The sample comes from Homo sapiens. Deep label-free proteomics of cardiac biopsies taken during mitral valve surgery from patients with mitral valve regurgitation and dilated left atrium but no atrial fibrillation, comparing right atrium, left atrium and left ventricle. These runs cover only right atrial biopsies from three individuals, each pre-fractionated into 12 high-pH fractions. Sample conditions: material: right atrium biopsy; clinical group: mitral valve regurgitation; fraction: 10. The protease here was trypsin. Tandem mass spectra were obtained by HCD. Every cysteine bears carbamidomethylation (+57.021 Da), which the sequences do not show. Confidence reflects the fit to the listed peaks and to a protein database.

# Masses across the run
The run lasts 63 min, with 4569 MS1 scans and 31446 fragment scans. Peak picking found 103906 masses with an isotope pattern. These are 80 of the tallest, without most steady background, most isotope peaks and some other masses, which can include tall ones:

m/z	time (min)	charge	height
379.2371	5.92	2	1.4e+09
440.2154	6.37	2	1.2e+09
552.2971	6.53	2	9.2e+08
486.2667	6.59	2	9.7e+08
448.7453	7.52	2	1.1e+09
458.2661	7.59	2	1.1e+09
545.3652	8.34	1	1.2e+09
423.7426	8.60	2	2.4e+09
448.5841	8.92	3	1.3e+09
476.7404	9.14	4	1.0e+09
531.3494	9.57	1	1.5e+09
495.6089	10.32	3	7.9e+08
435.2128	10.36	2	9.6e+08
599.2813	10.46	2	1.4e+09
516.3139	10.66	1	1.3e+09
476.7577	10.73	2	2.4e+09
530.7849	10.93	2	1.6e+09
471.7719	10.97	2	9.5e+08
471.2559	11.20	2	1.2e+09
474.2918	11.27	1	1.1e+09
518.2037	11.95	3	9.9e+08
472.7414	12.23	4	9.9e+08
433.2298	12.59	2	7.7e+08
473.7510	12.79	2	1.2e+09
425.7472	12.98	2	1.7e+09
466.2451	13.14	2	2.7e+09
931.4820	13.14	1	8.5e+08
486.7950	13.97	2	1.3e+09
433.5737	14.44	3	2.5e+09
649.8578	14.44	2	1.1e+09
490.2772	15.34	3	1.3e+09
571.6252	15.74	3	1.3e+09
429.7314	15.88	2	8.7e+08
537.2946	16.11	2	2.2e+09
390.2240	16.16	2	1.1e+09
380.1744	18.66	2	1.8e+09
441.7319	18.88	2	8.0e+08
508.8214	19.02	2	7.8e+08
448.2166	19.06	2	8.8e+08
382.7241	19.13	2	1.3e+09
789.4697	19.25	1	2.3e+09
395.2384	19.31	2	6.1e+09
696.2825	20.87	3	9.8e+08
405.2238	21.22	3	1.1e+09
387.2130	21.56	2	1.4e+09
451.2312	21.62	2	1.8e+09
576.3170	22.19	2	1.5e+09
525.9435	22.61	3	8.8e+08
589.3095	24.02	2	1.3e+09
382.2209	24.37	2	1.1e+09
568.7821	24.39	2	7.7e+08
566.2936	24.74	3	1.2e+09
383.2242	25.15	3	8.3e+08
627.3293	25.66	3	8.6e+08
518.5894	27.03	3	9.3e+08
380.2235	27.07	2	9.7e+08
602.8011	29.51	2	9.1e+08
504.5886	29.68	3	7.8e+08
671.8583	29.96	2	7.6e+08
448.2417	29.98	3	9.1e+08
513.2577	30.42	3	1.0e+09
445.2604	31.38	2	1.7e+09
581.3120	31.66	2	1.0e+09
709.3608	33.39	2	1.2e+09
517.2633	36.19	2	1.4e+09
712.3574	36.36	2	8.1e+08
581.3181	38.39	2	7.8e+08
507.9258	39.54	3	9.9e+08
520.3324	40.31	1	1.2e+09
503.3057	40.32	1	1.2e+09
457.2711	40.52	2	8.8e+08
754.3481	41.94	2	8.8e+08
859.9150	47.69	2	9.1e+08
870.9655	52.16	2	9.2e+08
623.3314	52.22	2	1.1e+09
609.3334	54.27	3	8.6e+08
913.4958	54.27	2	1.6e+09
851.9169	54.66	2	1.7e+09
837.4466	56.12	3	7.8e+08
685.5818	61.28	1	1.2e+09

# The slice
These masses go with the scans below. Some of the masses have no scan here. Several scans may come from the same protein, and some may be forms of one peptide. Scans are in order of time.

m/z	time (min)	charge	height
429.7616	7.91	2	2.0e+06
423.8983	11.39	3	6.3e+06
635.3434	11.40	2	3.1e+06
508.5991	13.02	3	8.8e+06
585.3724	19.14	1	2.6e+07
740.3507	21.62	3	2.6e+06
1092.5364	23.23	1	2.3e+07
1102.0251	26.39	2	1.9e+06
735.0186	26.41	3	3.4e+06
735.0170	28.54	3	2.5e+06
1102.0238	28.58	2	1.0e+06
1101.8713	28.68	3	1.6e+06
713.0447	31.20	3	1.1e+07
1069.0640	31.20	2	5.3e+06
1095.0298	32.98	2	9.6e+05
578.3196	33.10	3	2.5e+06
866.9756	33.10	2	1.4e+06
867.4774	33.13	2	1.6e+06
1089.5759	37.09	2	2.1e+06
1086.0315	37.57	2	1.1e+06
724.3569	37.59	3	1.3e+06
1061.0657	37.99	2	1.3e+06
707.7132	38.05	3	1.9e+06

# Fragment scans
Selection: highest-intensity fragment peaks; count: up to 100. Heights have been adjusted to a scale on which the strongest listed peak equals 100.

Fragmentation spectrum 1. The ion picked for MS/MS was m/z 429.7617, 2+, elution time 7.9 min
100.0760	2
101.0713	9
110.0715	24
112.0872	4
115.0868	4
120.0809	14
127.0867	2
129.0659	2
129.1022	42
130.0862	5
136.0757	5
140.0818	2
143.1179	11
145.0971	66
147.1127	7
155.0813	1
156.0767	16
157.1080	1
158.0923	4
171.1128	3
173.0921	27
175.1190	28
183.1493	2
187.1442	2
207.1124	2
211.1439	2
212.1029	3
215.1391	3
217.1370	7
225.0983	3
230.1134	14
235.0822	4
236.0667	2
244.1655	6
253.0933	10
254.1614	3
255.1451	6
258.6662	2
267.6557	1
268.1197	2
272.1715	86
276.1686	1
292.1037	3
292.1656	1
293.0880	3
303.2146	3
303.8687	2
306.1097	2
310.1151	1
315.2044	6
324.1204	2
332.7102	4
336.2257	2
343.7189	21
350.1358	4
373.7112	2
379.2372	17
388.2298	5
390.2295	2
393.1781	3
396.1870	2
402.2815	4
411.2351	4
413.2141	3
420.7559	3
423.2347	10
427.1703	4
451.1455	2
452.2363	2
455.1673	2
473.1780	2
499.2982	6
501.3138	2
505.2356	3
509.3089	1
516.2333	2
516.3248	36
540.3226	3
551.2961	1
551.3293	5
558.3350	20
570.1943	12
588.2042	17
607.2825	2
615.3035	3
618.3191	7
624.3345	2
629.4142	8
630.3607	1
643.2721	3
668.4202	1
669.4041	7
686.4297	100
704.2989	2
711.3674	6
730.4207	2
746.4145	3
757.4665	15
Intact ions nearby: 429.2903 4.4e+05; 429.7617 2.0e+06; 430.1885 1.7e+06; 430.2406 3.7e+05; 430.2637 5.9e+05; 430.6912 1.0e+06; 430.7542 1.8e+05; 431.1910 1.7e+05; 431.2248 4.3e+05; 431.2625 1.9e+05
Top candidate: TAGINVRK
Posterior probability: 0.99
Other candidates: none in contention
Fragment annotation: 101.0713 -> AG-CO internal | 112.0872 -> imm(R-NH3) | 129.0659 -> AG internal | 129.1022 -> y1-H2O | 130.0862 -> y1-NH3 | 143.1179 -> GI-CO internal | 145.0971 -> a2 | 147.1127 -> y1 | 155.0813 -> b2-H2O | 171.1128 -> GI internal | 173.0921 -> b2 | 212.1029 -> b3-H2O | 230.1134 -> b3 | 258.6662 -> y4^2+ | 303.2146 -> y2 | 315.2044 -> y5^2+ | 343.7189 -> y6^2+ | 379.2372 -> y7^2+ | 402.2815 -> y3 | 420.7559 -> p-H2O^2+ | 499.2982 -> y4-NH3 | 516.3248 -> y4 | 629.4142 -> y5 | 669.4041 -> y6-NH3 | 686.4297 -> y6 | 757.4665 -> y7

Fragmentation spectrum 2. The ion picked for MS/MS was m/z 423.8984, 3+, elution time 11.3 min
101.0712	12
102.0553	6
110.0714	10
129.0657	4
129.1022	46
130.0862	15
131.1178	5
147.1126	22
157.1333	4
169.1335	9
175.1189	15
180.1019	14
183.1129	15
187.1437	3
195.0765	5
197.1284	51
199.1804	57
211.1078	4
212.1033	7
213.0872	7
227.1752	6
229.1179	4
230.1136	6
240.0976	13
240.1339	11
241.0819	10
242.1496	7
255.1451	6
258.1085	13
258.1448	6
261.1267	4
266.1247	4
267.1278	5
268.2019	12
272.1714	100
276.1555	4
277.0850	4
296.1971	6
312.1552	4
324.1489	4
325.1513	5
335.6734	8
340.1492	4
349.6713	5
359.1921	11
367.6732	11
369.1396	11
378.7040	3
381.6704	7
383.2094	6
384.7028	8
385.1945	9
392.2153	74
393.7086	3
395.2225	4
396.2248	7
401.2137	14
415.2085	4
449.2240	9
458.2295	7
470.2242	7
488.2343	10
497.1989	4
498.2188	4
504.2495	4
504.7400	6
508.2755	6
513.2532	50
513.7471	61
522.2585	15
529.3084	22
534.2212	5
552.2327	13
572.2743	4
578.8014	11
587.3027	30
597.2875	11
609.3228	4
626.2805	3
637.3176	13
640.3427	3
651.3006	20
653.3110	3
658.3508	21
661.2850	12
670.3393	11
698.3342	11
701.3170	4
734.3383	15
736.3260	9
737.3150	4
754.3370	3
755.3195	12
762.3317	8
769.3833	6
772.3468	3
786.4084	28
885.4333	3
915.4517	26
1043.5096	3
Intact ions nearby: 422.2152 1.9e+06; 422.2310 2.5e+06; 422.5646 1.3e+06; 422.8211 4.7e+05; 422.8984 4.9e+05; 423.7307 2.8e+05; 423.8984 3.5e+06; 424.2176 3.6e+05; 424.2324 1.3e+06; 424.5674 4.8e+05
Top candidate: LIQEQEKEPR
Posterior probability: 0.99
Other candidates: none in contention
Fragment annotation: 101.0712 -> imm(Q) | 102.0553 -> imm(E) | 175.1189 -> y1 | 199.1804 -> a2 | 227.1752 -> b2 | 255.1451 -> y2-NH3 | 272.1714 -> y2 | 384.7028 -> y6-H2O^2+ | 385.1945 -> y6-NH3^2+ | 393.7086 -> y6^2+ | 401.2137 -> y3 | 449.2240 -> y7-H2O^2+ | 458.2295 -> y7^2+ | 513.2532 -> y8-H2O^2+ | 513.7471 -> y8-NH3^2+ | 522.2585 -> y8^2+ | 529.3084 -> y4 | 578.8014 -> y9^2+ | 640.3427 -> y5-H2O | 658.3508 -> y5 | 769.3833 -> y6-NH3 | 786.4084 -> y6 | 915.4517 -> y7 | 1043.5096 -> y8

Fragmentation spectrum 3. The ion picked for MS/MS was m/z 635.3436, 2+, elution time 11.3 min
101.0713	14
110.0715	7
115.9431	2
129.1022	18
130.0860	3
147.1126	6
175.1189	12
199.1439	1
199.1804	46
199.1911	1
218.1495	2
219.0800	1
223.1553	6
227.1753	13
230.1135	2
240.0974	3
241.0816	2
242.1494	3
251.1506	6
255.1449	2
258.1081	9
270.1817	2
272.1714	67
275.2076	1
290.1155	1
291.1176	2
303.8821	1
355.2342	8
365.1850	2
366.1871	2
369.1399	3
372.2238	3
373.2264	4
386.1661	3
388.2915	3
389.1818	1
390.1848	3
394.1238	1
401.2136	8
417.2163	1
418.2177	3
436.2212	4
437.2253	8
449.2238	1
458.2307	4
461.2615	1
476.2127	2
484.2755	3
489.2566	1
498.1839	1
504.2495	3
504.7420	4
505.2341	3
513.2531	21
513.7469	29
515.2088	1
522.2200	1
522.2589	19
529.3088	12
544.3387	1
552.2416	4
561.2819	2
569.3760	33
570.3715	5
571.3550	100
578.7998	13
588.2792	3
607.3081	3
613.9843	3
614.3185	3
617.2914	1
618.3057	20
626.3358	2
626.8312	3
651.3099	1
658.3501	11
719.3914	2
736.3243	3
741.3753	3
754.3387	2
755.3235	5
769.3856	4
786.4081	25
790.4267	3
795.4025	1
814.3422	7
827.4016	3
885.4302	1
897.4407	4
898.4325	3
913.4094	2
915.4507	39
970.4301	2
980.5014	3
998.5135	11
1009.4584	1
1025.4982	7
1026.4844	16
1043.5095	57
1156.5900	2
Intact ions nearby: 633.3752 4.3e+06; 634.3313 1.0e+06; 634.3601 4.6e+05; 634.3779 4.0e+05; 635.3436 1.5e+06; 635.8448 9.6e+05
Same neutral mass as scan 2, in a different charge state and at about the same time. The peaks in common include scan 2's y4, y5, y6, y7, y7^2+, y8, y8^2+ and y9^2+.
Top candidate: LIQEQEKEPR
Posterior probability: 0.99
Other candidates: none in contention
Fragment annotation: 101.0713 -> imm(Q) | 175.1189 -> y1 | 199.1804 -> a2 | 227.1753 -> b2 | 230.1135 -> QE-CO internal | 240.0974 -> QE-H2O internal | 242.1494 -> IQ internal | 255.1449 -> y2-NH3 | 258.1081 -> QE internal | 272.1714 -> y2 | 355.2342 -> b3 | 386.1661 -> QEQ internal | 401.2136 -> y3 | 449.2238 -> y7-H2O^2+ | 458.2307 -> y7^2+ | 484.2755 -> b4 | 513.2531 -> y8-H2O^2+ | 513.7469 -> y8-NH3^2+ | 515.2088 -> QEQE internal | 522.2589 -> y8^2+ | 529.3088 -> y4 | 578.7998 -> y9^2+ | 626.3358 -> p-H2O^2+ | 626.8312 -> p-NH3^2+ | 658.3501 -> y5 | 741.3753 -> b6 | 769.3856 -> y6-NH3 | 786.4081 -> y6 | 897.4407 -> y7-H2O | 898.4325 -> y7-NH3 | 915.4507 -> y7 | 980.5014 -> b8-H2O | 998.5135 -> b8 | 1025.4982 -> y8-H2O | 1026.4844 -> y8-NH3 | 1043.5095 -> y8 | 1156.5900 -> y9

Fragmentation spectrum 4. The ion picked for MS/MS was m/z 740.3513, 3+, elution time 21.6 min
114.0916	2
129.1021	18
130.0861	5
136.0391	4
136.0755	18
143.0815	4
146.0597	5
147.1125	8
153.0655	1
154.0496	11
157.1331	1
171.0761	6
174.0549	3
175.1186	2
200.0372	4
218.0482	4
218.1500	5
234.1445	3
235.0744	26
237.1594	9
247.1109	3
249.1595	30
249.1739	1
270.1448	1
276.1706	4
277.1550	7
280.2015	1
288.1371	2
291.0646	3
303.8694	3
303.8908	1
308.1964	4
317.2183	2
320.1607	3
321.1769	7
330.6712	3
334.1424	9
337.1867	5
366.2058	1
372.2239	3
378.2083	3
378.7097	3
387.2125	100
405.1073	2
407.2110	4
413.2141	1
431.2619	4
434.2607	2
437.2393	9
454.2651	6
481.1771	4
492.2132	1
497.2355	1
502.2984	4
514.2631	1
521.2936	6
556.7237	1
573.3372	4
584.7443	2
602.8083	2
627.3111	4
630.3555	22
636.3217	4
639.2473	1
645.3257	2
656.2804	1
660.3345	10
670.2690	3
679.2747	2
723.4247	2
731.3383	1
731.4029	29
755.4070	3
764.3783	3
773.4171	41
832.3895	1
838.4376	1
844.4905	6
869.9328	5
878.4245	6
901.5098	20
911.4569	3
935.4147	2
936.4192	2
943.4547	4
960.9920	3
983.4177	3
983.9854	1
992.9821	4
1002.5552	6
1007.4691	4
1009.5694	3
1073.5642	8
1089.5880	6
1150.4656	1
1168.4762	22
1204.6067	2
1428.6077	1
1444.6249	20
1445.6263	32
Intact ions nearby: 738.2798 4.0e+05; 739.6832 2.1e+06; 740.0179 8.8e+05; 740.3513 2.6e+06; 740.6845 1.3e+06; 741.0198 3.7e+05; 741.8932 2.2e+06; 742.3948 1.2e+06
Top candidate: SMVM(diox)GTKDTM(ox)STGLTGAANVAK
Posterior probability: 0.65
Other candidates: SM(diox)VMGTKDTM(ox)STGLTGAANVAK (prob. 0.20)
Localization is not certain.
Fragment annotation (top candidate): 129.1021 -> y1-H2O | 130.0861 -> y1-NH3 | 147.1125 -> y1 | 218.1500 -> y2 | 317.2183 -> y3 | 366.2058 -> y8^2+ | 431.2619 -> y4 | 481.1771 -> b4 | 492.2132 -> b9^2+ | 502.2984 -> y5 | 556.7237 -> b10-H2O^2+ | 573.3372 -> y6 | 630.3555 -> y7 | 639.2473 -> b6 | 660.3345 -> y14-H2O^2+ | 679.2747 -> b13-H2O^2+ | 731.4029 -> y8 | 844.4905 -> y9 | 869.9328 -> y18^2+ | 901.5098 -> y10 | 983.4177 -> b9 | 1002.5552 -> y11 | 1089.5880 -> y12

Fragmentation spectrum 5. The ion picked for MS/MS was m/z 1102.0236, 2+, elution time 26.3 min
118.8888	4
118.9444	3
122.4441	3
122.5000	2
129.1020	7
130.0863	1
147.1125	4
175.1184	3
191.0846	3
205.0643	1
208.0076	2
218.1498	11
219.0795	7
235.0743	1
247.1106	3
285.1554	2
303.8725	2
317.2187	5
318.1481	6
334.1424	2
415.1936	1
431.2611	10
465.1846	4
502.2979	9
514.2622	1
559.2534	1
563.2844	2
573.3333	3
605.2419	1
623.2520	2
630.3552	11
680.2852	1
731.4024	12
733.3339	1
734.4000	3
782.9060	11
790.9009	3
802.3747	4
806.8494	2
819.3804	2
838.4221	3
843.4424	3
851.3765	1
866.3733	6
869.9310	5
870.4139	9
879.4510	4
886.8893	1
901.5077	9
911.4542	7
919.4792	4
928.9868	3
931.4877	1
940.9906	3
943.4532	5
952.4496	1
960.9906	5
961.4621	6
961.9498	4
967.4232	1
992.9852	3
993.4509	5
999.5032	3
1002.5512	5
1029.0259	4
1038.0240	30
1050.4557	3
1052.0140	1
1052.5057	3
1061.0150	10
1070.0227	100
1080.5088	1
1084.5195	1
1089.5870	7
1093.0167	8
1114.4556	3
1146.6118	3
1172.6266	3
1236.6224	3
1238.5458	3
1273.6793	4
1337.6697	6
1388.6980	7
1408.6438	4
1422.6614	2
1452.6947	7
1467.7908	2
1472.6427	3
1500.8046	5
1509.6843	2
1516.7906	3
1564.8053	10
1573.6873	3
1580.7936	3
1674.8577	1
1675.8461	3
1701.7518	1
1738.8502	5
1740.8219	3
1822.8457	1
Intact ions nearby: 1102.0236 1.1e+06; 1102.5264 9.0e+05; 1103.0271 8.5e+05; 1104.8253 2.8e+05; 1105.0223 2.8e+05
Top candidate: SMVM(ox)GTKDTM(ox)STGLTGAANVAK
Posterior probability: 0.99
Other candidates: none in contention
Fragment annotation: 129.1020 -> y1-H2O | 130.0863 -> y1-NH3 | 147.1125 -> y1 | 191.0846 -> a2 | 218.1498 -> y2 | 219.0795 -> b2 | 285.1554 -> ANV internal | 317.2187 -> y3 | 318.1481 -> b3 | 431.2611 -> y4 | 465.1846 -> b4 | 502.2979 -> y5 | 559.2534 -> b6-CH4SO | 573.3333 -> y6 | 605.2419 -> b6-H2O | 623.2520 -> b6 | 630.3552 -> y7 | 680.2852 -> b13^2+ | 731.4024 -> y8 | 733.3339 -> b7-H2O | 790.9009 -> y16^2+ | 802.3747 -> b8-CH4SO | 806.8494 -> b16-H2O^2+ | 851.3765 -> b17^2+ | 866.3733 -> b8 | 869.9310 -> y18^2+ | 886.8893 -> b18^2+ | 901.5077 -> y10 | 911.4542 -> y19-CH4SO^2+ | 943.4532 -> y19^2+ | 960.9906 -> y20-CH4SO^2+ | 967.4232 -> b9 | 992.9852 -> y20^2+ | 993.4509 -> b20^2+ | 1002.5512 -> y11 | 1050.4557 -> b10-CH4SO | 1070.0227 -> p-CH4SO^2+ | 1089.5870 -> y12 | 1093.0167 -> p-H2O^2+ | 1114.4556 -> b10 | 1172.6266 -> y13-CH4SO | 1236.6224 -> y13 | 1273.6793 -> y14-CH4SO | 1337.6697 -> y14 | 1388.6980 -> y15-CH4SO | 1408.6438 -> b14-CH4SO | 1452.6947 -> y15 | 1472.6427 -> b14 | 1509.6843 -> b15-CH4SO | 1516.7906 -> y16-CH4SO | 1573.6873 -> b15 | 1580.7936 -> y16 | 1674.8577 -> y18-CH4SO | 1701.7518 -> b17 | 1738.8502 -> y18

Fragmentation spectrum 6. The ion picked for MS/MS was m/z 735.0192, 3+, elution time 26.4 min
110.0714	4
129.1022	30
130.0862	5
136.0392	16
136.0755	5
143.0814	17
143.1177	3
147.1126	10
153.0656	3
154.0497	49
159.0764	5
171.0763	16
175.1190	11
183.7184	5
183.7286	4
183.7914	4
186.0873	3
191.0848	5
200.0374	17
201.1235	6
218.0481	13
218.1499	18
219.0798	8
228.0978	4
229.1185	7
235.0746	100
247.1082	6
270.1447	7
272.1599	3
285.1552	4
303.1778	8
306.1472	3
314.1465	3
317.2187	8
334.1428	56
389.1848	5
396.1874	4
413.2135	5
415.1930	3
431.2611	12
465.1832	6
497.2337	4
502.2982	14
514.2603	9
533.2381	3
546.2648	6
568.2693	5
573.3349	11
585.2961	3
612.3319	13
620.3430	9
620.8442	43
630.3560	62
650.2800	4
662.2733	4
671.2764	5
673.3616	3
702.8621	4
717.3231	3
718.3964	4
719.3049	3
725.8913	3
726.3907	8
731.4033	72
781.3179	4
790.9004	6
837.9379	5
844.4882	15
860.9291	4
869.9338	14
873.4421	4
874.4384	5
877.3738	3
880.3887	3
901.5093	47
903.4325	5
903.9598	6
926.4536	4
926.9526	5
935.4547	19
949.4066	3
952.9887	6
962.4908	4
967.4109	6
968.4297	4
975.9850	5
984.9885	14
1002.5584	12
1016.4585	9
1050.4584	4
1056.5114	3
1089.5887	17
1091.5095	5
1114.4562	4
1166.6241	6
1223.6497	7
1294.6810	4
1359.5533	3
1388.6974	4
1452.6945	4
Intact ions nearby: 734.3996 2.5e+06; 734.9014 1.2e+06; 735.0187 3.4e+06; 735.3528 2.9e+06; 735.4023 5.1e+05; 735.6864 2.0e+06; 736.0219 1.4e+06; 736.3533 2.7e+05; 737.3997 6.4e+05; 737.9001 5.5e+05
Same neutral mass as scan 5, in a different charge state and at about the same time. A modification may sit on another residue here, which would move the fragments between the two sites. Shared peaks include scan 5's y7, y8, y10, y11, y12, y15, y16^2+ and y18^2+.
Top candidate: SM(ox)VMGTKDTM(ox)STGLTGAANVAK
Posterior probability: 0.99
Other candidates: none in contention
Fragment annotation: 129.1022 -> y1-H2O | 130.0862 -> y1-NH3 | 143.0814 -> AA internal | 147.1126 -> y1 | 159.0764 -> GT internal | 171.0763 -> b2-CH4SO | 186.0873 -> AN internal | 201.1235 -> y2-NH3 | 218.1499 -> y2 | 235.0746 -> b2 | 270.1447 -> b3-CH4SO | 272.1599 -> TGL internal | 285.1552 -> ANV internal | 306.1472 -> a3 | 314.1465 -> GAAN internal | 317.2187 -> y3 | 334.1428 -> b3 | 389.1848 -> VMGT internal | 431.2611 -> y4 | 465.1832 -> b4 | 502.2982 -> y5 | 573.3349 -> y6 | 630.3560 -> y7 | 671.2764 -> b13-H2O^2+ | 731.4033 -> y8 | 790.9004 -> y16^2+ | 837.9379 -> y18-CH4SO^2+ | 844.4882 -> y9 | 860.9291 -> y18-H2O^2+ | 869.9338 -> y18^2+ | 901.5093 -> y10 | 926.4536 -> y19-H2O^2+ | 926.9526 -> y19-H2O^2+ iso1 | 935.4547 -> y19^2+ | 949.4066 -> b9-H2O | 952.9887 -> y20-CH4SO^2+ | 975.9850 -> y20-H2O^2+ | 984.9885 -> y20^2+ | 1002.5584 -> y11 | 1050.4584 -> b10-CH4SO | 1089.5887 -> y12 | 1114.4562 -> b10 | 1359.5533 -> b13 | 1388.6974 -> y15-CH4SO | 1452.6945 -> y15

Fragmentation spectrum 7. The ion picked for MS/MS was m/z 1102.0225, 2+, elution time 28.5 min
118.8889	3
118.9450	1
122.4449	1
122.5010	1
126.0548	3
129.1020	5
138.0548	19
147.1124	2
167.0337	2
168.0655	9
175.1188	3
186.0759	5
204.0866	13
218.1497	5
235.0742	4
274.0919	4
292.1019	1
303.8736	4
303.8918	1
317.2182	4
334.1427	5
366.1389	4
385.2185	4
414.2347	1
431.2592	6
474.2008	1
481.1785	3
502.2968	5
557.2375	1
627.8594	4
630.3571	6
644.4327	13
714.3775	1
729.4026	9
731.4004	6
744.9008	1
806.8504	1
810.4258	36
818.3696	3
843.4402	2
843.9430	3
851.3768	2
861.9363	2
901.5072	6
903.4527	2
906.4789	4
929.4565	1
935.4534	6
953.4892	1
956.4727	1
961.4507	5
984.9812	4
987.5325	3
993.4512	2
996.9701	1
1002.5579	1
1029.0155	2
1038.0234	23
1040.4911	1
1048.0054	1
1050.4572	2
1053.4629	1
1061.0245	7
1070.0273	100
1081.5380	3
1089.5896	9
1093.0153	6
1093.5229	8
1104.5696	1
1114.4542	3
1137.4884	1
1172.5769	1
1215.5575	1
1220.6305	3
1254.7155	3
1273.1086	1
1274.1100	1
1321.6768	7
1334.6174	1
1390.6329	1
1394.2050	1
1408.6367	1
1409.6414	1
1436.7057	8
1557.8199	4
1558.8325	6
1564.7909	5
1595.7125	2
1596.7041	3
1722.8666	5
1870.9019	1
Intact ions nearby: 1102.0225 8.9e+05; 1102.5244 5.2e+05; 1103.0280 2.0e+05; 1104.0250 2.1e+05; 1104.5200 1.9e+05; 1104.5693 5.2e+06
Same precursor as scan 5, but 2 min later. A modification may sit on another residue here, which would move the fragments between the two sites. The peaks in common include scan 5's y3, y4, y5, y7, y8, y10, y11 and y12.
Top candidate: SM(ox)VM(ox)GTKDTMSTGLTGAANVAK
Posterior probability: 0.99
Other candidates: none in contention
Fragment annotation: 129.1020 -> y1-H2O | 147.1124 -> y1 | 218.1497 -> y2 | 235.0742 -> b2 | 317.2182 -> y3 | 334.1427 -> b3 | 414.2347 -> y4-NH3 | 431.2592 -> y4 | 474.2008 -> b5-CH4SO | 481.1785 -> b4 | 502.2968 -> y5 | 630.3571 -> y7 | 714.3775 -> y8-NH3 | 731.4004 -> y8 | 806.8504 -> b16-H2O^2+ | 818.3696 -> b8-CH4SO | 851.3768 -> b17^2+ | 861.9363 -> y18^2+ | 901.5072 -> y10 | 903.4527 -> y19-CH4SO^2+ | 935.4534 -> y19^2+ | 984.9812 -> y20^2+ | 993.4512 -> b20^2+ | 1002.5579 -> y11 | 1050.4572 -> b10-CH4SO | 1070.0273 -> p-CH4SO^2+ | 1089.5896 -> y12 | 1093.0153 -> p-H2O^2+ | 1093.5229 -> p-H2O^2+ iso1 | 1114.4542 -> b10 | 1137.4884 -> b11-CH4SO | 1220.6305 -> y13 | 1321.6768 -> y14 | 1408.6367 -> b14-CH4SO | 1409.6414 -> b14-CH4SO iso1 | 1436.7057 -> y15 | 1564.7909 -> y16 | 1722.8666 -> y18

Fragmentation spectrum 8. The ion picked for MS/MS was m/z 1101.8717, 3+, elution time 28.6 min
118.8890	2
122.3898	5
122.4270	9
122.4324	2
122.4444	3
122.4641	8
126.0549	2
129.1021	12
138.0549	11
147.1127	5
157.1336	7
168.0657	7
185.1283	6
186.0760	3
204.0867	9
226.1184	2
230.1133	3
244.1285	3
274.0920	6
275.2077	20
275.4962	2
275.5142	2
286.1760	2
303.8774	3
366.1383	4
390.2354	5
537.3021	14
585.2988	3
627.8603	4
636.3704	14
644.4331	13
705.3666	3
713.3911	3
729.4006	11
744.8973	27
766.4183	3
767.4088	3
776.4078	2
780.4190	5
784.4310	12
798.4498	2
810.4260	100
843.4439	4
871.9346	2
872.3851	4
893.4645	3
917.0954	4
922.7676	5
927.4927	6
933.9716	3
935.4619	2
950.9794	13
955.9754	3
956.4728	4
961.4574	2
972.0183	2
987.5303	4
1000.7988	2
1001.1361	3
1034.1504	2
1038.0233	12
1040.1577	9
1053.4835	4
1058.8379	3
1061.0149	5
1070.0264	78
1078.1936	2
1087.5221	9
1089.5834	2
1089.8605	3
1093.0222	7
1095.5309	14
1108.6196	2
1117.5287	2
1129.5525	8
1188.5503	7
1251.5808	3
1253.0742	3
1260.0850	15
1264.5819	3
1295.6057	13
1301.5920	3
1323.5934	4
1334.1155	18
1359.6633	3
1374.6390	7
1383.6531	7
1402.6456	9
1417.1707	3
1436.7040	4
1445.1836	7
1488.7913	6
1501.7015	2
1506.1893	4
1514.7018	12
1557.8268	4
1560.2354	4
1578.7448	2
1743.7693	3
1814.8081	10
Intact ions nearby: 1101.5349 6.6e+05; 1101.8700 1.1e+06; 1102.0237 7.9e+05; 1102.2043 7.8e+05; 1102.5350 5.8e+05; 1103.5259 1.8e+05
Top candidate: EAIQ(deam)GGLDTTKSMVM(ox)GTKDTMSTGLTGAANVAK with an M+2 precursor
Posterior probability: 0.30
Other candidates: EAIQGGLDTTKSMVM(ox)GTKDTMSTGLTGAANVAK with an M+3 precursor (prob. 0.20); EAIQGGLDTTKSM(ox)VMGTKDTMSTGLTGAANVAK with an M+3 precursor (prob. 0.05)
Fragment annotation (top candidate): 129.1021 -> y1-H2O | 147.1127 -> y1 | 286.1760 -> a3 | 713.3911 -> y8-H2O | 935.4619 -> y19^2+ | 1089.5834 -> y12 | 1095.5309 -> p-NH3^3+ | 1436.7040 -> y15

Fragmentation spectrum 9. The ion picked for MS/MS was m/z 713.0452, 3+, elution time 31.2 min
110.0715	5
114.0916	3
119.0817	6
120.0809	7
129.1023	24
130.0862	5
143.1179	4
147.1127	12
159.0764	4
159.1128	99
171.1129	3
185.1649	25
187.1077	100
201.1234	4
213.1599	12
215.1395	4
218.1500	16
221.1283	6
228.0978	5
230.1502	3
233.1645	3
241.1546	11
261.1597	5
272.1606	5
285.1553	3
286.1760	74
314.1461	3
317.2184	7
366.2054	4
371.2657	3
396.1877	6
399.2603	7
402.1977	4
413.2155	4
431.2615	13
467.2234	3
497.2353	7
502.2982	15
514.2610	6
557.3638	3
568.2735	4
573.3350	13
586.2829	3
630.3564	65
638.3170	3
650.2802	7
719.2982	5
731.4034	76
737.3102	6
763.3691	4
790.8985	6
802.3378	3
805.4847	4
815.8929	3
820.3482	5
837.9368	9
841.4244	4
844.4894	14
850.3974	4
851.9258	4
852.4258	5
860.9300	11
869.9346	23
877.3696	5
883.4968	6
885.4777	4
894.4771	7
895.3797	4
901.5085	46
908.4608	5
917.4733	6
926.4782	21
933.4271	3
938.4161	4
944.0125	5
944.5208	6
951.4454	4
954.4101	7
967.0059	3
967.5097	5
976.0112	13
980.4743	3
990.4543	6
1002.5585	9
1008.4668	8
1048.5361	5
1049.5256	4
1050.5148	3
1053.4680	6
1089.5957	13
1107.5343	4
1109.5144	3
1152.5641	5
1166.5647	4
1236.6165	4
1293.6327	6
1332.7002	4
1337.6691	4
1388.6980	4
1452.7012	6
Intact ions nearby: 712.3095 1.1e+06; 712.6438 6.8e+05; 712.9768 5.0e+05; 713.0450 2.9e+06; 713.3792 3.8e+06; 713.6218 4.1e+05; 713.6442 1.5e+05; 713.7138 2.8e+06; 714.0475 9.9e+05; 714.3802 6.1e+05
Top candidate: SVVIGTKDTM(ox)STGLTGAANVAK
Posterior probability: 0.99
Other candidates: none in contention
Fragment annotation: 129.1023 -> y1-H2O | 130.0862 -> y1-NH3 | 143.1179 -> IG-CO internal | 147.1127 -> y1 | 159.0764 -> GT internal | 159.1128 -> y3^2+ | 171.1129 -> IG internal | 185.1649 -> VI-CO internal | 187.1077 -> b2 | 201.1234 -> y2-NH3 | 213.1599 -> VI internal | 215.1395 -> LT internal | 218.1500 -> y2 | 230.1502 -> TK internal | 272.1606 -> IGT internal | 285.1553 -> ANV internal | 286.1760 -> b3 | 314.1461 -> GAAN internal | 317.2184 -> y3 | 366.2054 -> y8^2+ | 371.2657 -> a4 | 399.2603 -> b4 | 402.1977 -> GTKD internal | 431.2615 -> y4 | 502.2982 -> y5 | 573.3350 -> y6 | 630.3564 -> y7 | 638.3170 -> b13-H2O^2+ | 731.4034 -> y8 | 790.8985 -> y16^2+ | 837.9368 -> y18-CH4SO^2+ | 841.4244 -> y17^2+ | 844.4894 -> y9 | 860.9300 -> y18-H2O^2+ | 869.9346 -> y18^2+ | 894.4771 -> y19-CH4SO^2+ | 917.4733 -> y19-H2O^2+ | 926.4782 -> y19^2+ | 944.0125 -> y20-CH4SO^2+ | 944.5208 -> y20-CH4SO^2+ iso1 | 967.0059 -> y20-H2O^2+ | 967.5097 -> y20-H2O^2+ iso1 | 976.0112 -> y20^2+ | 1002.5585 -> y11 | 1048.5361 -> b10 | 1089.5957 -> y12 | 1236.6165 -> b12 | 1293.6327 -> b13 | 1337.6691 -> y14 | 1388.6980 -> b14-H2O | 1452.7012 -> y15

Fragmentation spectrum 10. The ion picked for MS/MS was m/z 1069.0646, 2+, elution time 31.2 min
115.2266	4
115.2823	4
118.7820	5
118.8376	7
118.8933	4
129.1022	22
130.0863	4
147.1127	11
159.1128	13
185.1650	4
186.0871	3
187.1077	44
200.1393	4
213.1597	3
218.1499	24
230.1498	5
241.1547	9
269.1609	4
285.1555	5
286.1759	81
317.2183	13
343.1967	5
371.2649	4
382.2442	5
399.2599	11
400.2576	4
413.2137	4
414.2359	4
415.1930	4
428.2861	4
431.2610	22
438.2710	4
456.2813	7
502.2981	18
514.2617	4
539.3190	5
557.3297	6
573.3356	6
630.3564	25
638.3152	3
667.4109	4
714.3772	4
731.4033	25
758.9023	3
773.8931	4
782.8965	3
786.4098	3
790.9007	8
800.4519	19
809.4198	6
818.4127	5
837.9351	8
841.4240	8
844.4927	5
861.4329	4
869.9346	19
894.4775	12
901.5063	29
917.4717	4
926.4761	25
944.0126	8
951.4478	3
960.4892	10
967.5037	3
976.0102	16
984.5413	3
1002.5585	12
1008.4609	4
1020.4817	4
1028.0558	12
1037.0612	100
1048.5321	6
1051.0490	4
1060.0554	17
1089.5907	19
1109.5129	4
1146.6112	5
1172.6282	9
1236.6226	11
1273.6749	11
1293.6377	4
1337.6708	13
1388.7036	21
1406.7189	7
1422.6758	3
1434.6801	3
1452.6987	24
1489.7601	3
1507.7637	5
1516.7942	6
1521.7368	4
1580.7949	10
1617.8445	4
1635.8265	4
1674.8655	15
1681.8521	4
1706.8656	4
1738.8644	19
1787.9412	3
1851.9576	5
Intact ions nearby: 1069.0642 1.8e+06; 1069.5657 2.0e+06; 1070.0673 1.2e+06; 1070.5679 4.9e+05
The same neutral mass as scan 9, at another charge and at about the same time. The peaks in common include scan 9's y12, y14, y15, y16^2+, y17^2+, y18^2+, y19^2+ and y20^2+.
Top candidate: SVVIGTKDTM(ox)STGLTGAANVAK
Posterior probability: 0.99
Other candidates: none in contention
Fragment annotation: 129.1022 -> y1-H2O | 130.0863 -> y1-NH3 | 147.1127 -> y1 | 159.1128 -> a2 | 185.1650 -> VI-CO internal | 186.0871 -> AN internal | 187.1077 -> b2 | 200.1393 -> y2-H2O | 213.1597 -> VI internal | 218.1499 -> y2 | 230.1498 -> TK internal | 285.1555 -> ANV internal | 286.1759 -> b3 | 317.2183 -> y3 | 343.1967 -> LTGA internal | 371.2649 -> a4 | 399.2599 -> b4 | 400.2576 -> IGTK internal | 414.2359 -> y4-NH3 | 428.2861 -> a5 | 431.2610 -> y4 | 438.2710 -> b5-H2O | 456.2813 -> b5 | 502.2981 -> y5 | 539.3190 -> b6-H2O | 557.3297 -> b6 | 573.3356 -> y6 | 630.3564 -> y7 | 638.3152 -> b13-H2O^2+ | 667.4109 -> b7-H2O | 714.3772 -> y8-NH3 | 731.4033 -> y8 | 758.9023 -> y16-CH4SO^2+ | 773.8931 -> b16-H2O^2+ | 782.8965 -> b16^2+ | 790.9007 -> y16^2+ | 800.4519 -> b8 | 809.4198 -> y17-CH4SO^2+ | 818.4127 -> b17^2+ | 837.9351 -> y18-CH4SO^2+ | 841.4240 -> y17^2+ | 844.4927 -> y9 | 869.9346 -> y18^2+ | 894.4775 -> y19-CH4SO^2+ | 901.5063 -> b9 | 917.4717 -> y19-H2O^2+ | 926.4761 -> y19^2+ | 944.0126 -> y20-CH4SO^2+ | 960.4892 -> b20^2+ | 967.5037 -> y20-NH3^2+ | 976.0102 -> y20^2+ | 984.5413 -> y11-H2O | 1002.5585 -> y11 | 1037.0612 -> p-CH4SO^2+ | 1048.5321 -> b10 | 1060.0554 -> p-H2O^2+ | 1089.5907 -> y12 | 1172.6282 -> y13-CH4SO | 1236.6226 -> b12 | 1273.6749 -> y14-CH4SO | 1293.6377 -> b13 | 1337.6708 -> y14 | 1388.7036 -> b14-H2O | 1406.7189 -> b14 | 1434.6801 -> y15-H2O | 1452.6987 -> y15 | 1489.7601 -> b15-H2O | 1507.7637 -> b15 | 1516.7942 -> y16-CH4SO | 1580.7949 -> y16 | 1617.8445 -> y17-CH4SO | 1635.8265 -> b17 | 1674.8655 -> y18-CH4SO | 1681.8521 -> y17 | 1706.8656 -> b18 | 1738.8644 -> y18 | 1787.9412 -> y19-CH4SO | 1851.9576 -> y19

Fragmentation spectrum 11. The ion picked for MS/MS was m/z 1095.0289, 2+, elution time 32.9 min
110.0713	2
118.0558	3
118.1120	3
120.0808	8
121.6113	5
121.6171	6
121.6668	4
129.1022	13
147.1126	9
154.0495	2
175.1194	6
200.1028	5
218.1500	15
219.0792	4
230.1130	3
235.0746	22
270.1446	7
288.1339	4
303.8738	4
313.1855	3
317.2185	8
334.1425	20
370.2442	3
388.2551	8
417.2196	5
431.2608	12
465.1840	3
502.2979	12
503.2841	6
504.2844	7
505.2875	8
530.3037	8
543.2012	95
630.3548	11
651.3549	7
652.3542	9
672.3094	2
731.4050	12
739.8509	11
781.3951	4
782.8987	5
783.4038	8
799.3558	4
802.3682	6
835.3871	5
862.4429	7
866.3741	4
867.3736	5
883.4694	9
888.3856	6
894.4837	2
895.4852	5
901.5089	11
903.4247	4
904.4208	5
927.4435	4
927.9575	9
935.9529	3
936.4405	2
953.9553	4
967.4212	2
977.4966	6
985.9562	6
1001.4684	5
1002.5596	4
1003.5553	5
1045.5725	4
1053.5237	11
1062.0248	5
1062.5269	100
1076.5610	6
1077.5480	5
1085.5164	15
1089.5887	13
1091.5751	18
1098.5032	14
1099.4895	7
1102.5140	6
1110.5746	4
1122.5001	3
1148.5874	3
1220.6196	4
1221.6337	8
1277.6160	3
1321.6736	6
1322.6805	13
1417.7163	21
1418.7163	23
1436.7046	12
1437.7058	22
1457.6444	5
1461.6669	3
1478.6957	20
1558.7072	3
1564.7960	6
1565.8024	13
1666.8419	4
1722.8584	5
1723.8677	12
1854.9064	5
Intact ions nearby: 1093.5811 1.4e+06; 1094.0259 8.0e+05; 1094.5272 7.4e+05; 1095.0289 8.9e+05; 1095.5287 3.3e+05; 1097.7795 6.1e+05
Top candidate: SM(ox)VMGTKDTMSTGLTGAANVAK with an M+2 precursor
Posterior probability: 0.99
Other candidates: none in contention
Fragment annotation: 129.1022 -> y1-H2O | 147.1126 -> y1 | 200.1028 -> GAA internal | 218.1500 -> y2 | 230.1130 -> TGA internal | 235.0746 -> b2 | 270.1446 -> b3-CH4SO | 317.2185 -> y3 | 334.1425 -> b3 | 431.2608 -> y4 | 465.1840 -> b4 | 502.2979 -> y5 | 630.3548 -> y7 | 731.4050 -> y8 | 782.8987 -> y16^2+ | 783.4038 -> y16^2+ iso1 | 799.3558 -> b16-NH3^2+ | 866.3741 -> b8 | 867.3736 -> b8 iso1 | 901.5089 -> y10 | 903.4247 -> b9-CH4SO | 904.4208 -> b9-CH4SO iso1 | 967.4212 -> b9 | 1002.5596 -> y11 | 1003.5553 -> y11 iso1 | 1062.0248 -> p-CH4SO^2+ | 1062.5269 -> p-CH4SO^2+ iso1 | 1085.5164 -> p-NH3^2+ | 1089.5887 -> y12 | 1220.6196 -> y13 | 1221.6337 -> y13 iso1 | 1321.6736 -> y14 | 1322.6805 -> y14 iso1 | 1436.7046 -> y15 | 1437.7058 -> y15 iso1 | 1564.7960 -> y16 | 1565.8024 -> y16 iso1 | 1722.8584 -> y18 | 1723.8677 -> y18 iso1

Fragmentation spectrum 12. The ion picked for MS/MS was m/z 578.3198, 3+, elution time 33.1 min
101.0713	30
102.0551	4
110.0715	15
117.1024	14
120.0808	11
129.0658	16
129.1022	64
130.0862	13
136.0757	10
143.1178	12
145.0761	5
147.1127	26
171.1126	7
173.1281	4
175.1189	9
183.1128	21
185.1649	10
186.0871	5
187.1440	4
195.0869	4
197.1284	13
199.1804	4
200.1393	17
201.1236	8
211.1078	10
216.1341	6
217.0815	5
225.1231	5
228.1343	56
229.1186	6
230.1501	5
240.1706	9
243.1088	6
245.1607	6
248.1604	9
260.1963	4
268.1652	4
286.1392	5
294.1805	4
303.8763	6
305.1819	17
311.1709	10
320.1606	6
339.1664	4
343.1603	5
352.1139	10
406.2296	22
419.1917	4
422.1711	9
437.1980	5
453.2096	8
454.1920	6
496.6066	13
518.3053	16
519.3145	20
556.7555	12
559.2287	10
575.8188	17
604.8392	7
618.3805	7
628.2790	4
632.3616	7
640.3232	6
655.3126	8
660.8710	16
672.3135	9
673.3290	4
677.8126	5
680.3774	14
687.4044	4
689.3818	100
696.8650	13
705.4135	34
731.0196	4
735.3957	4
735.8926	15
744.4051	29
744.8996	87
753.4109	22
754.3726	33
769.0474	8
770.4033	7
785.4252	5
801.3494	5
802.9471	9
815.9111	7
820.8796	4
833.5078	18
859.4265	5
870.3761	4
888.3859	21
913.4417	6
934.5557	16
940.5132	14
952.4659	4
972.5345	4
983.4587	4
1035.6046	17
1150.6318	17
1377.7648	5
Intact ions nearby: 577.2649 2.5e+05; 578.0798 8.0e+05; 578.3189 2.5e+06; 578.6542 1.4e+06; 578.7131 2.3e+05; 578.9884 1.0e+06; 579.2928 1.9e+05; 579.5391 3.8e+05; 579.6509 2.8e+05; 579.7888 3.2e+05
Top candidate: GAVQGGLDTTKSVLTGTK
Posterior probability: 0.99
Other candidates: none in contention
Fragment annotation: 101.0713 -> a2 | 129.0658 -> b2 | 129.1022 -> y1-H2O | 130.0862 -> y1-NH3 | 143.1178 -> AV-CO internal | 147.1127 -> y1 | 171.1126 -> AV internal | 186.0871 -> QG internal | 200.1393 -> a3 | 201.1236 -> LD-CO internal | 216.1341 -> KS internal | 217.0815 -> DT internal | 228.1343 -> b3 | 229.1186 -> LD internal | 230.1501 -> y2-H2O | 243.1088 -> QGG internal | 248.1604 -> y2 | 286.1392 -> GLD internal | 305.1819 -> y3 | 339.1664 -> b4-NH3 | 343.1603 -> GGLD internal | 406.2296 -> y4 | 453.2096 -> b6-NH3 | 518.3053 -> y10^2+ | 519.3145 -> y5 | 575.8188 -> y11^2+ | 618.3805 -> y6 | 632.3616 -> y12^2+ | 660.8710 -> y13^2+ | 680.3774 -> y14-H2O^2+ | 687.4044 -> y7-H2O | 689.3818 -> y14^2+ | 705.4135 -> y7 | 744.4051 -> y15-H2O^2+ | 744.8996 -> y15-NH3^2+ | 753.4109 -> y15^2+ | 802.9471 -> y16^2+ | 833.5078 -> y8 | 934.5557 -> y9 | 1035.6046 -> y10 | 1150.6318 -> y11 | 1377.7648 -> y14

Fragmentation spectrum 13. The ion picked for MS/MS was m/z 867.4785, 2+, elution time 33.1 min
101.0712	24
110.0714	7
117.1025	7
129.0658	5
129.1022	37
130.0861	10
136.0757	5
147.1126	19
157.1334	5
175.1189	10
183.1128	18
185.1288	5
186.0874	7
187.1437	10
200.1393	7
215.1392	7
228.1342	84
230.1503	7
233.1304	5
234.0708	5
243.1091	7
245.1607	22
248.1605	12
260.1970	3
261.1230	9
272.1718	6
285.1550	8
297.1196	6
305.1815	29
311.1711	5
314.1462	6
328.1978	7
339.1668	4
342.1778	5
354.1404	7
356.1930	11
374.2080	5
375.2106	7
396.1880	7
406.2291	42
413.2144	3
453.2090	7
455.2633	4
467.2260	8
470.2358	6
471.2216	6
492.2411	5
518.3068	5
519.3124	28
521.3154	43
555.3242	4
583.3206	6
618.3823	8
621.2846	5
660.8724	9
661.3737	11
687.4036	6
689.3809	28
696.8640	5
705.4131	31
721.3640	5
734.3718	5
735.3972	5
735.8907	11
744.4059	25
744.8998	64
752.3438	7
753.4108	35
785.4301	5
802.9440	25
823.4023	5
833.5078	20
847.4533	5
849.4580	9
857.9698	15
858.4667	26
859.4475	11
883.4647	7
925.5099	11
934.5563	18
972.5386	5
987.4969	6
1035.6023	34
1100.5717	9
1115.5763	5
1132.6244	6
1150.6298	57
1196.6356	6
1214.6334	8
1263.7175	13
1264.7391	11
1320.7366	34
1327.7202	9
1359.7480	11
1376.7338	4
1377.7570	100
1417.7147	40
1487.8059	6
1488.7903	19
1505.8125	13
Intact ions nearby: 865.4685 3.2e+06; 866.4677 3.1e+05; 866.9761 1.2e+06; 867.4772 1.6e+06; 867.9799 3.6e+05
Top candidate: GAVQGGLDTTKSVLTGTK with an M+1 precursor
Posterior probability: 0.99
Other candidates: none in contention
Fragment annotation: 101.0712 -> a2 | 129.0658 -> b2 | 129.1022 -> y1-H2O | 130.0861 -> y1-NH3 | 147.1126 -> y1 | 186.0874 -> QG internal | 187.1437 -> LT-CO internal | 200.1393 -> a3 | 215.1392 -> LT internal | 228.1342 -> b3 | 230.1503 -> y2-H2O | 243.1091 -> QGG internal | 248.1605 -> y2 | 285.1550 -> VQG internal | 305.1815 -> y3 | 328.1978 -> a4 | 339.1668 -> b4-NH3 | 342.1778 -> VQGG internal | 356.1930 -> b4 | 396.1880 -> b5-NH3 | 406.2291 -> y4 | 413.2144 -> b5 | 453.2090 -> b6-NH3 | 470.2358 -> b6 | 518.3068 -> y10^2+ | 519.3124 -> y5 | 555.3242 -> a7 | 583.3206 -> b7 | 618.3823 -> y6 | 660.8724 -> y13^2+ | 661.3737 -> y13^2+ iso1 | 687.4036 -> y7-H2O | 689.3809 -> y14^2+ | 705.4131 -> y7 | 744.4059 -> y15-H2O^2+ | 744.8998 -> y15-NH3^2+ | 753.4108 -> y15^2+ | 802.9440 -> y16^2+ | 833.5078 -> y8 | 857.9698 -> p-H2O^2+ | 858.4667 -> p-NH3^2+ | 934.5563 -> y9 | 1035.6023 -> y10 | 1115.5763 -> b12 | 1132.6244 -> y11-H2O | 1150.6298 -> y11 | 1196.6356 -> b13-H2O | 1214.6334 -> b13 | 1263.7175 -> y12 | 1320.7366 -> y13 | 1327.7202 -> b14 | 1359.7480 -> y14-H2O | 1377.7570 -> y14 | 1487.8059 -> y15-H2O | 1488.7903 -> y15-NH3 | 1505.8125 -> y15

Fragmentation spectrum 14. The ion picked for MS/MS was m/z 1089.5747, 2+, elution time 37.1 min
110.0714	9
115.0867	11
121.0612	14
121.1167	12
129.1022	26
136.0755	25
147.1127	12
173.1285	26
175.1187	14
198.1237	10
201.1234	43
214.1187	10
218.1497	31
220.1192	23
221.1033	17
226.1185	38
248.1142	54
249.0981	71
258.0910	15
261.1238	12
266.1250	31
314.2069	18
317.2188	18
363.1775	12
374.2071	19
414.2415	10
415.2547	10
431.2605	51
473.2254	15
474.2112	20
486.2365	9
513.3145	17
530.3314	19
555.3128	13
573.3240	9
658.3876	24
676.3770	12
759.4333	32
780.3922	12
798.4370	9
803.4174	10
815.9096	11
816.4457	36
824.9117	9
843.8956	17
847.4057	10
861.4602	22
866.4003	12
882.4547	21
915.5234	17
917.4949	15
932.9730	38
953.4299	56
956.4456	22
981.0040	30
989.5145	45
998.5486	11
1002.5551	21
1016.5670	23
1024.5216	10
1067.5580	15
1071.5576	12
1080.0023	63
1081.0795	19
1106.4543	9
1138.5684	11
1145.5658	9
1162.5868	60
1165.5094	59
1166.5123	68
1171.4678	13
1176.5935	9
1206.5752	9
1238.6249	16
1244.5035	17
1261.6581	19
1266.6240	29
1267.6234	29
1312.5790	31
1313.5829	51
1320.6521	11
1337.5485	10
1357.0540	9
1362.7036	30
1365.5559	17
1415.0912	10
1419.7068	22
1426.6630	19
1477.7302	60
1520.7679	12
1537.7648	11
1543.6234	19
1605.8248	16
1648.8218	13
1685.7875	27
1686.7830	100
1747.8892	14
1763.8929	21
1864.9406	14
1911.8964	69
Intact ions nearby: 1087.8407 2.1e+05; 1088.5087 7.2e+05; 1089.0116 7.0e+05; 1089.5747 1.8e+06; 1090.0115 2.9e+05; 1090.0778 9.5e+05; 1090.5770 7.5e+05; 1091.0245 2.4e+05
Top candidate: TVLTGTKDTVCSGVTGAVNVAK
Posterior probability: 0.99
Other candidates: none in contention
Fragment annotation: 129.1022 -> y1-H2O | 147.1127 -> y1 | 173.1285 -> a2 | 201.1234 -> b2 | 214.1187 -> VN internal | 218.1497 -> y2 | 314.2069 -> b3 | 317.2188 -> y3 | 415.2547 -> b4 | 431.2605 -> y4 | 530.3314 -> y5 | 555.3128 -> b6-H2O | 573.3240 -> b6 | 658.3876 -> y7 | 759.4333 -> y8 | 780.3922 -> b16-H2O^2+ | 798.4370 -> b8-H2O | 803.4174 -> y16^2+ | 815.9096 -> b17-H2O^2+ | 816.4457 -> b8 | 824.9117 -> b17^2+ | 882.4547 -> y18^2+ | 915.5234 -> y10 | 917.4949 -> b9 | 932.9730 -> y19^2+ | 981.0040 -> b20^2+ | 989.5145 -> y20^2+ | 998.5486 -> b10-H2O | 1002.5551 -> y11 | 1016.5670 -> b10 | 1145.5658 -> y12-NH3 | 1162.5868 -> y12 | 1176.5935 -> b11 | 1261.6581 -> y13 | 1320.6521 -> b13 | 1362.7036 -> y14 | 1419.7068 -> b14 | 1477.7302 -> y15 | 1520.7679 -> b15 | 1605.8248 -> y16 | 1648.8218 -> b17 | 1747.8892 -> b18 | 1763.8929 -> y18 | 1864.9406 -> y19

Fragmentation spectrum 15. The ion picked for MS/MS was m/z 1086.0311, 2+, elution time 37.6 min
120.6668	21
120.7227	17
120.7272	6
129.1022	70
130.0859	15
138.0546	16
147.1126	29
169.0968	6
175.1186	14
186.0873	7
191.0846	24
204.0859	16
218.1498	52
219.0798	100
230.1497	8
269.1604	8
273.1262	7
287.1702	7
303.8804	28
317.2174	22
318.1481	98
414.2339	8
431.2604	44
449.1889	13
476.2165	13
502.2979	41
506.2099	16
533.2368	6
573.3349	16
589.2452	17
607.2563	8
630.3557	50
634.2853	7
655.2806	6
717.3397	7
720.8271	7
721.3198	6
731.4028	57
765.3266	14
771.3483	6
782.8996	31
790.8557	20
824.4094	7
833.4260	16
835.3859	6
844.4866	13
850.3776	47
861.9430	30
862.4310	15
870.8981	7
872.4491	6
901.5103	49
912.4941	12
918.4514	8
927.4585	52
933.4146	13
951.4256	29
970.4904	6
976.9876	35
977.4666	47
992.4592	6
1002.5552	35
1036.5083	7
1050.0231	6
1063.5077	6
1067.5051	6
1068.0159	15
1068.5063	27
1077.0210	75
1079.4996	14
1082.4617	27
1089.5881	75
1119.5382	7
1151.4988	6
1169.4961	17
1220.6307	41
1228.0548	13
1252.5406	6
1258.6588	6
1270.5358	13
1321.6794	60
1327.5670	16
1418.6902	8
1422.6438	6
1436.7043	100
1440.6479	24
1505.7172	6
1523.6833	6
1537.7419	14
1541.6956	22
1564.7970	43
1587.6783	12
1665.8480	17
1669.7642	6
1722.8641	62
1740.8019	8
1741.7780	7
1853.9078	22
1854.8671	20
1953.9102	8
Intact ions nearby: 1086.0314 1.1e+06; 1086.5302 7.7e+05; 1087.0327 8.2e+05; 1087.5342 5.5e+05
Compared with scan 7, this peptide measures about 31.98 Da lighter. Recurring here: that scan's y11, y12, y13, y14, y15, y16, y18 and y18^2+. Moved by the same mass, divided by the ion's charge: that scan's b4 to 449.1889, b10 to 1082.4617, b17^2+ to 835.3859, b20^2+ to 977.4666.
Top candidate: SMVMGTKDTMSTGLTGAANVAK
Posterior probability: 0.99
Other candidates: none in contention
Fragment annotation: 129.1022 -> y1-H2O | 130.0859 -> y1-NH3 | 147.1126 -> y1 | 186.0873 -> AN internal | 191.0846 -> a2 | 218.1498 -> y2 | 219.0798 -> b2 | 230.1497 -> TK internal | 269.1604 -> GTK-H2O internal | 287.1702 -> GTK internal | 317.2174 -> y3 | 318.1481 -> b3 | 414.2339 -> y4-NH3 | 431.2604 -> y4 | 449.1889 -> b4 | 476.2165 -> KDTM internal | 502.2979 -> y5 | 506.2099 -> b5 | 573.3349 -> y6 | 589.2452 -> b6-H2O | 607.2563 -> b6 | 630.3557 -> y7 | 655.2806 -> b13-H2O^2+ | 717.3397 -> b7-H2O | 720.8271 -> b14^2+ | 731.4028 -> y8 | 771.3483 -> b15^2+ | 782.8996 -> y16^2+ | 790.8557 -> b16-H2O^2+ | 833.4260 -> y17^2+ | 835.3859 -> b17^2+ | 844.4866 -> y9 | 850.3776 -> b8 | 861.9430 -> y18^2+ | 870.8981 -> b18^2+ | 901.5103 -> y10 | 918.4514 -> y19-H2O^2+ | 927.4585 -> y19^2+ | 933.4146 -> b9-H2O | 951.4256 -> b9 | 976.9876 -> y20^2+ | 977.4666 -> b20^2+ | 1002.5552 -> y11 | 1077.0210 -> p-H2O^2+ | 1082.4617 -> b10 | 1089.5881 -> y12 | 1151.4988 -> b11-H2O | 1169.4961 -> b11 | 1220.6307 -> y13 | 1252.5406 -> b12-H2O | 1270.5358 -> b12 | 1321.6794 -> y14 | 1327.5670 -> b13 | 1418.6902 -> y15-H2O | 1422.6438 -> b14-H2O | 1436.7043 -> y15 | 1440.6479 -> b14 | 1523.6833 -> b15-H2O | 1541.6956 -> b15 | 1564.7970 -> y16 | 1665.8480 -> y17 | 1669.7642 -> b17 | 1722.8641 -> y18 | 1740.8019 -> b18 | 1853.9078 -> y19 | 1953.9102 -> b20

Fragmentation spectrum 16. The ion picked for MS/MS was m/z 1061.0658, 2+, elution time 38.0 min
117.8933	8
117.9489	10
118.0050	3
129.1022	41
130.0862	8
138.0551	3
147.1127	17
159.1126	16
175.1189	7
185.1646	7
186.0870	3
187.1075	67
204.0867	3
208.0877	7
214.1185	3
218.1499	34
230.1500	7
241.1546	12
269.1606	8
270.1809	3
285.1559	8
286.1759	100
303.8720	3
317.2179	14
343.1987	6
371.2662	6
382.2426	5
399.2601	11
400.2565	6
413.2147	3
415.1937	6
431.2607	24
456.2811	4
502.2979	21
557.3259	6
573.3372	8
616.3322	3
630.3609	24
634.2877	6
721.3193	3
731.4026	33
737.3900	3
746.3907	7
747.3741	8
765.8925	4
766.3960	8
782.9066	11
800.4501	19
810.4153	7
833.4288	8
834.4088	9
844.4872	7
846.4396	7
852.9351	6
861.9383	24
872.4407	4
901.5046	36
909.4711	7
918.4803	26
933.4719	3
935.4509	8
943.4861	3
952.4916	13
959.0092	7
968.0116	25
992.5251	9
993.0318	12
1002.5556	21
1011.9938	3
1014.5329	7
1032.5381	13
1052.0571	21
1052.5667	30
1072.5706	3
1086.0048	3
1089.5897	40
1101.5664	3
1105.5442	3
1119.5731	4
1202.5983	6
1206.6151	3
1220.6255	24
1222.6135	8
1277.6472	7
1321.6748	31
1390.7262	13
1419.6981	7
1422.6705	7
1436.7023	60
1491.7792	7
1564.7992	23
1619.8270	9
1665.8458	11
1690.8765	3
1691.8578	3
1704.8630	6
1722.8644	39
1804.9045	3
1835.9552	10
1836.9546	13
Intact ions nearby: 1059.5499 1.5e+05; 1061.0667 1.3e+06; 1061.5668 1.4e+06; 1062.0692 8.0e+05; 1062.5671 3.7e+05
Relative to scan 9, the neutral mass is about 16.00 Da lighter. Recurring here: scan 9's y4, y5, y6, y7, y8, y9, y11 and y12. Shifted by that mass: that scan's b10 to 1032.5381, b12 to 1220.6255, b13 to 1277.6472, y14 to 1321.6748, y15 to 1436.7023.
Top candidate: SVVIGTKDTMSTGLTGAANVAK
Posterior probability: 0.99
Other candidates: none in contention
Fragment annotation: 129.1022 -> y1-H2O | 130.0862 -> y1-NH3 | 147.1127 -> y1 | 159.1126 -> a2 | 186.0870 -> AN internal | 187.1075 -> b2 | 214.1185 -> NV internal | 218.1499 -> y2 | 230.1500 -> TK internal | 270.1809 -> VIG internal | 285.1559 -> ANV internal | 286.1759 -> b3 | 317.2179 -> y3 | 343.1987 -> LTGA internal | 371.2662 -> a4 | 399.2601 -> b4 | 400.2565 -> IGTK internal | 431.2607 -> y4 | 456.2811 -> b5 | 502.2979 -> y5 | 557.3259 -> b6 | 573.3372 -> y6 | 630.3609 -> y7 | 731.4026 -> y8 | 737.3900 -> b15-H2O^2+ | 746.3907 -> b15^2+ | 765.8925 -> b16-H2O^2+ | 766.3960 -> b16-NH3^2+ | 782.9066 -> y16^2+ | 800.4501 -> b8 | 810.4153 -> b17^2+ | 833.4288 -> y17^2+ | 844.4872 -> y9 | 852.9351 -> y18-H2O^2+ | 861.9383 -> y18^2+ | 901.5046 -> b9 | 909.4711 -> y19-H2O^2+ | 918.4803 -> y19^2+ | 943.4861 -> b20-H2O^2+ | 952.4916 -> b20^2+ | 959.0092 -> y20-H2O^2+ | 968.0116 -> y20^2+ | 1002.5556 -> y11 | 1014.5329 -> b10-H2O | 1032.5381 -> b10 | 1052.0571 -> p-H2O^2+ | 1052.5667 -> p-H2O^2+ iso1 | 1072.5706 -> y12-NH3 | 1089.5897 -> y12 | 1101.5664 -> b11-H2O | 1119.5731 -> b11 | 1202.5983 -> b12-H2O | 1220.6255 -> b12 | 1277.6472 -> b13 | 1321.6748 -> y14 | 1390.7262 -> b14 | 1436.7023 -> y15 | 1491.7792 -> b15 | 1564.7992 -> y16 | 1619.8270 -> b17 | 1665.8458 -> y17 | 1690.8765 -> b18 | 1704.8630 -> y18-H2O | 1722.8644 -> y18 | 1804.9045 -> b19 | 1835.9552 -> y19 | 1836.9546 -> y19 iso1

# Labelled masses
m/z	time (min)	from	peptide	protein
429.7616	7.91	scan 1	TAGINVRK	CCT4
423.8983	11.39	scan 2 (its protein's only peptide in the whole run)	LIQEQEKEPR	CORIN (rests on one peptide)
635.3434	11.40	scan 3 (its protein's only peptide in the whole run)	LIQEQEKEPR	CORIN (rests on one peptide)
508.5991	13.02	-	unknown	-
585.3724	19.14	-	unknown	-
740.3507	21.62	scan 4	SMVM(diox)GTKDTM(ox)STGLTGAANVAK (site uncertain)	PLIN4
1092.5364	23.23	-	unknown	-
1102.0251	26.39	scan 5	SMVM(ox)GTKDTM(ox)STGLTGAANVAK	PLIN4
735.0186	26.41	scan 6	SM(ox)VMGTKDTM(ox)STGLTGAANVAK	PLIN4
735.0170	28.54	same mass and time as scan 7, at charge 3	SM(ox)VM(ox)GTKDTMSTGLTGAANVAK	PLIN4
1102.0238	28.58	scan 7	SM(ox)VM(ox)GTKDTMSTGLTGAANVAK	PLIN4
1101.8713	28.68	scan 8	EAIQ(deam)GGLDTTKSMVM(ox)GTKDTMSTGLTGAANVAK with an M+2 precursor (only a guess)	PLIN4, if the peptide is right
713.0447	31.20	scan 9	SVVIGTKDTM(ox)STGLTGAANVAK	PLIN4
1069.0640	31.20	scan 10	SVVIGTKDTM(ox)STGLTGAANVAK	PLIN4
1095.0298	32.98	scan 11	SM(ox)VMGTKDTMSTGLTGAANVAK with an M+2 precursor	PLIN4
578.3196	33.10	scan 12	GAVQGGLDTTKSVLTGTK	PLIN4
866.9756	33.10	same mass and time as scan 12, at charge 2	GAVQGGLDTTKSVLTGTK	PLIN4
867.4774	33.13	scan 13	GAVQGGLDTTKSVLTGTK with an M+1 precursor	PLIN4
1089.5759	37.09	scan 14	TVLTGTKDTVCSGVTGAVNVAK	PLIN4
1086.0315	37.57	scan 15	SMVMGTKDTMSTGLTGAANVAK	PLIN4
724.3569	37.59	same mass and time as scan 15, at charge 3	SMVMGTKDTMSTGLTGAANVAK	PLIN4
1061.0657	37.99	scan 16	SVVIGTKDTMSTGLTGAANVAK	PLIN4
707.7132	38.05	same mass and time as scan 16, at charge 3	SVVIGTKDTMSTGLTGAANVAK	PLIN4

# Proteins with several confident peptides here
- Scans 4, 5, 6, 7, 9, 10, 11, 12, 13, 14, 15 and 16: 4 peptides of Perilipin-4 (PLIN4, Q96Q06). These scans cover residues 394-415, 482-499, 559-580 and 922-943 of its 1371 residues. Scan 8 may belong here too.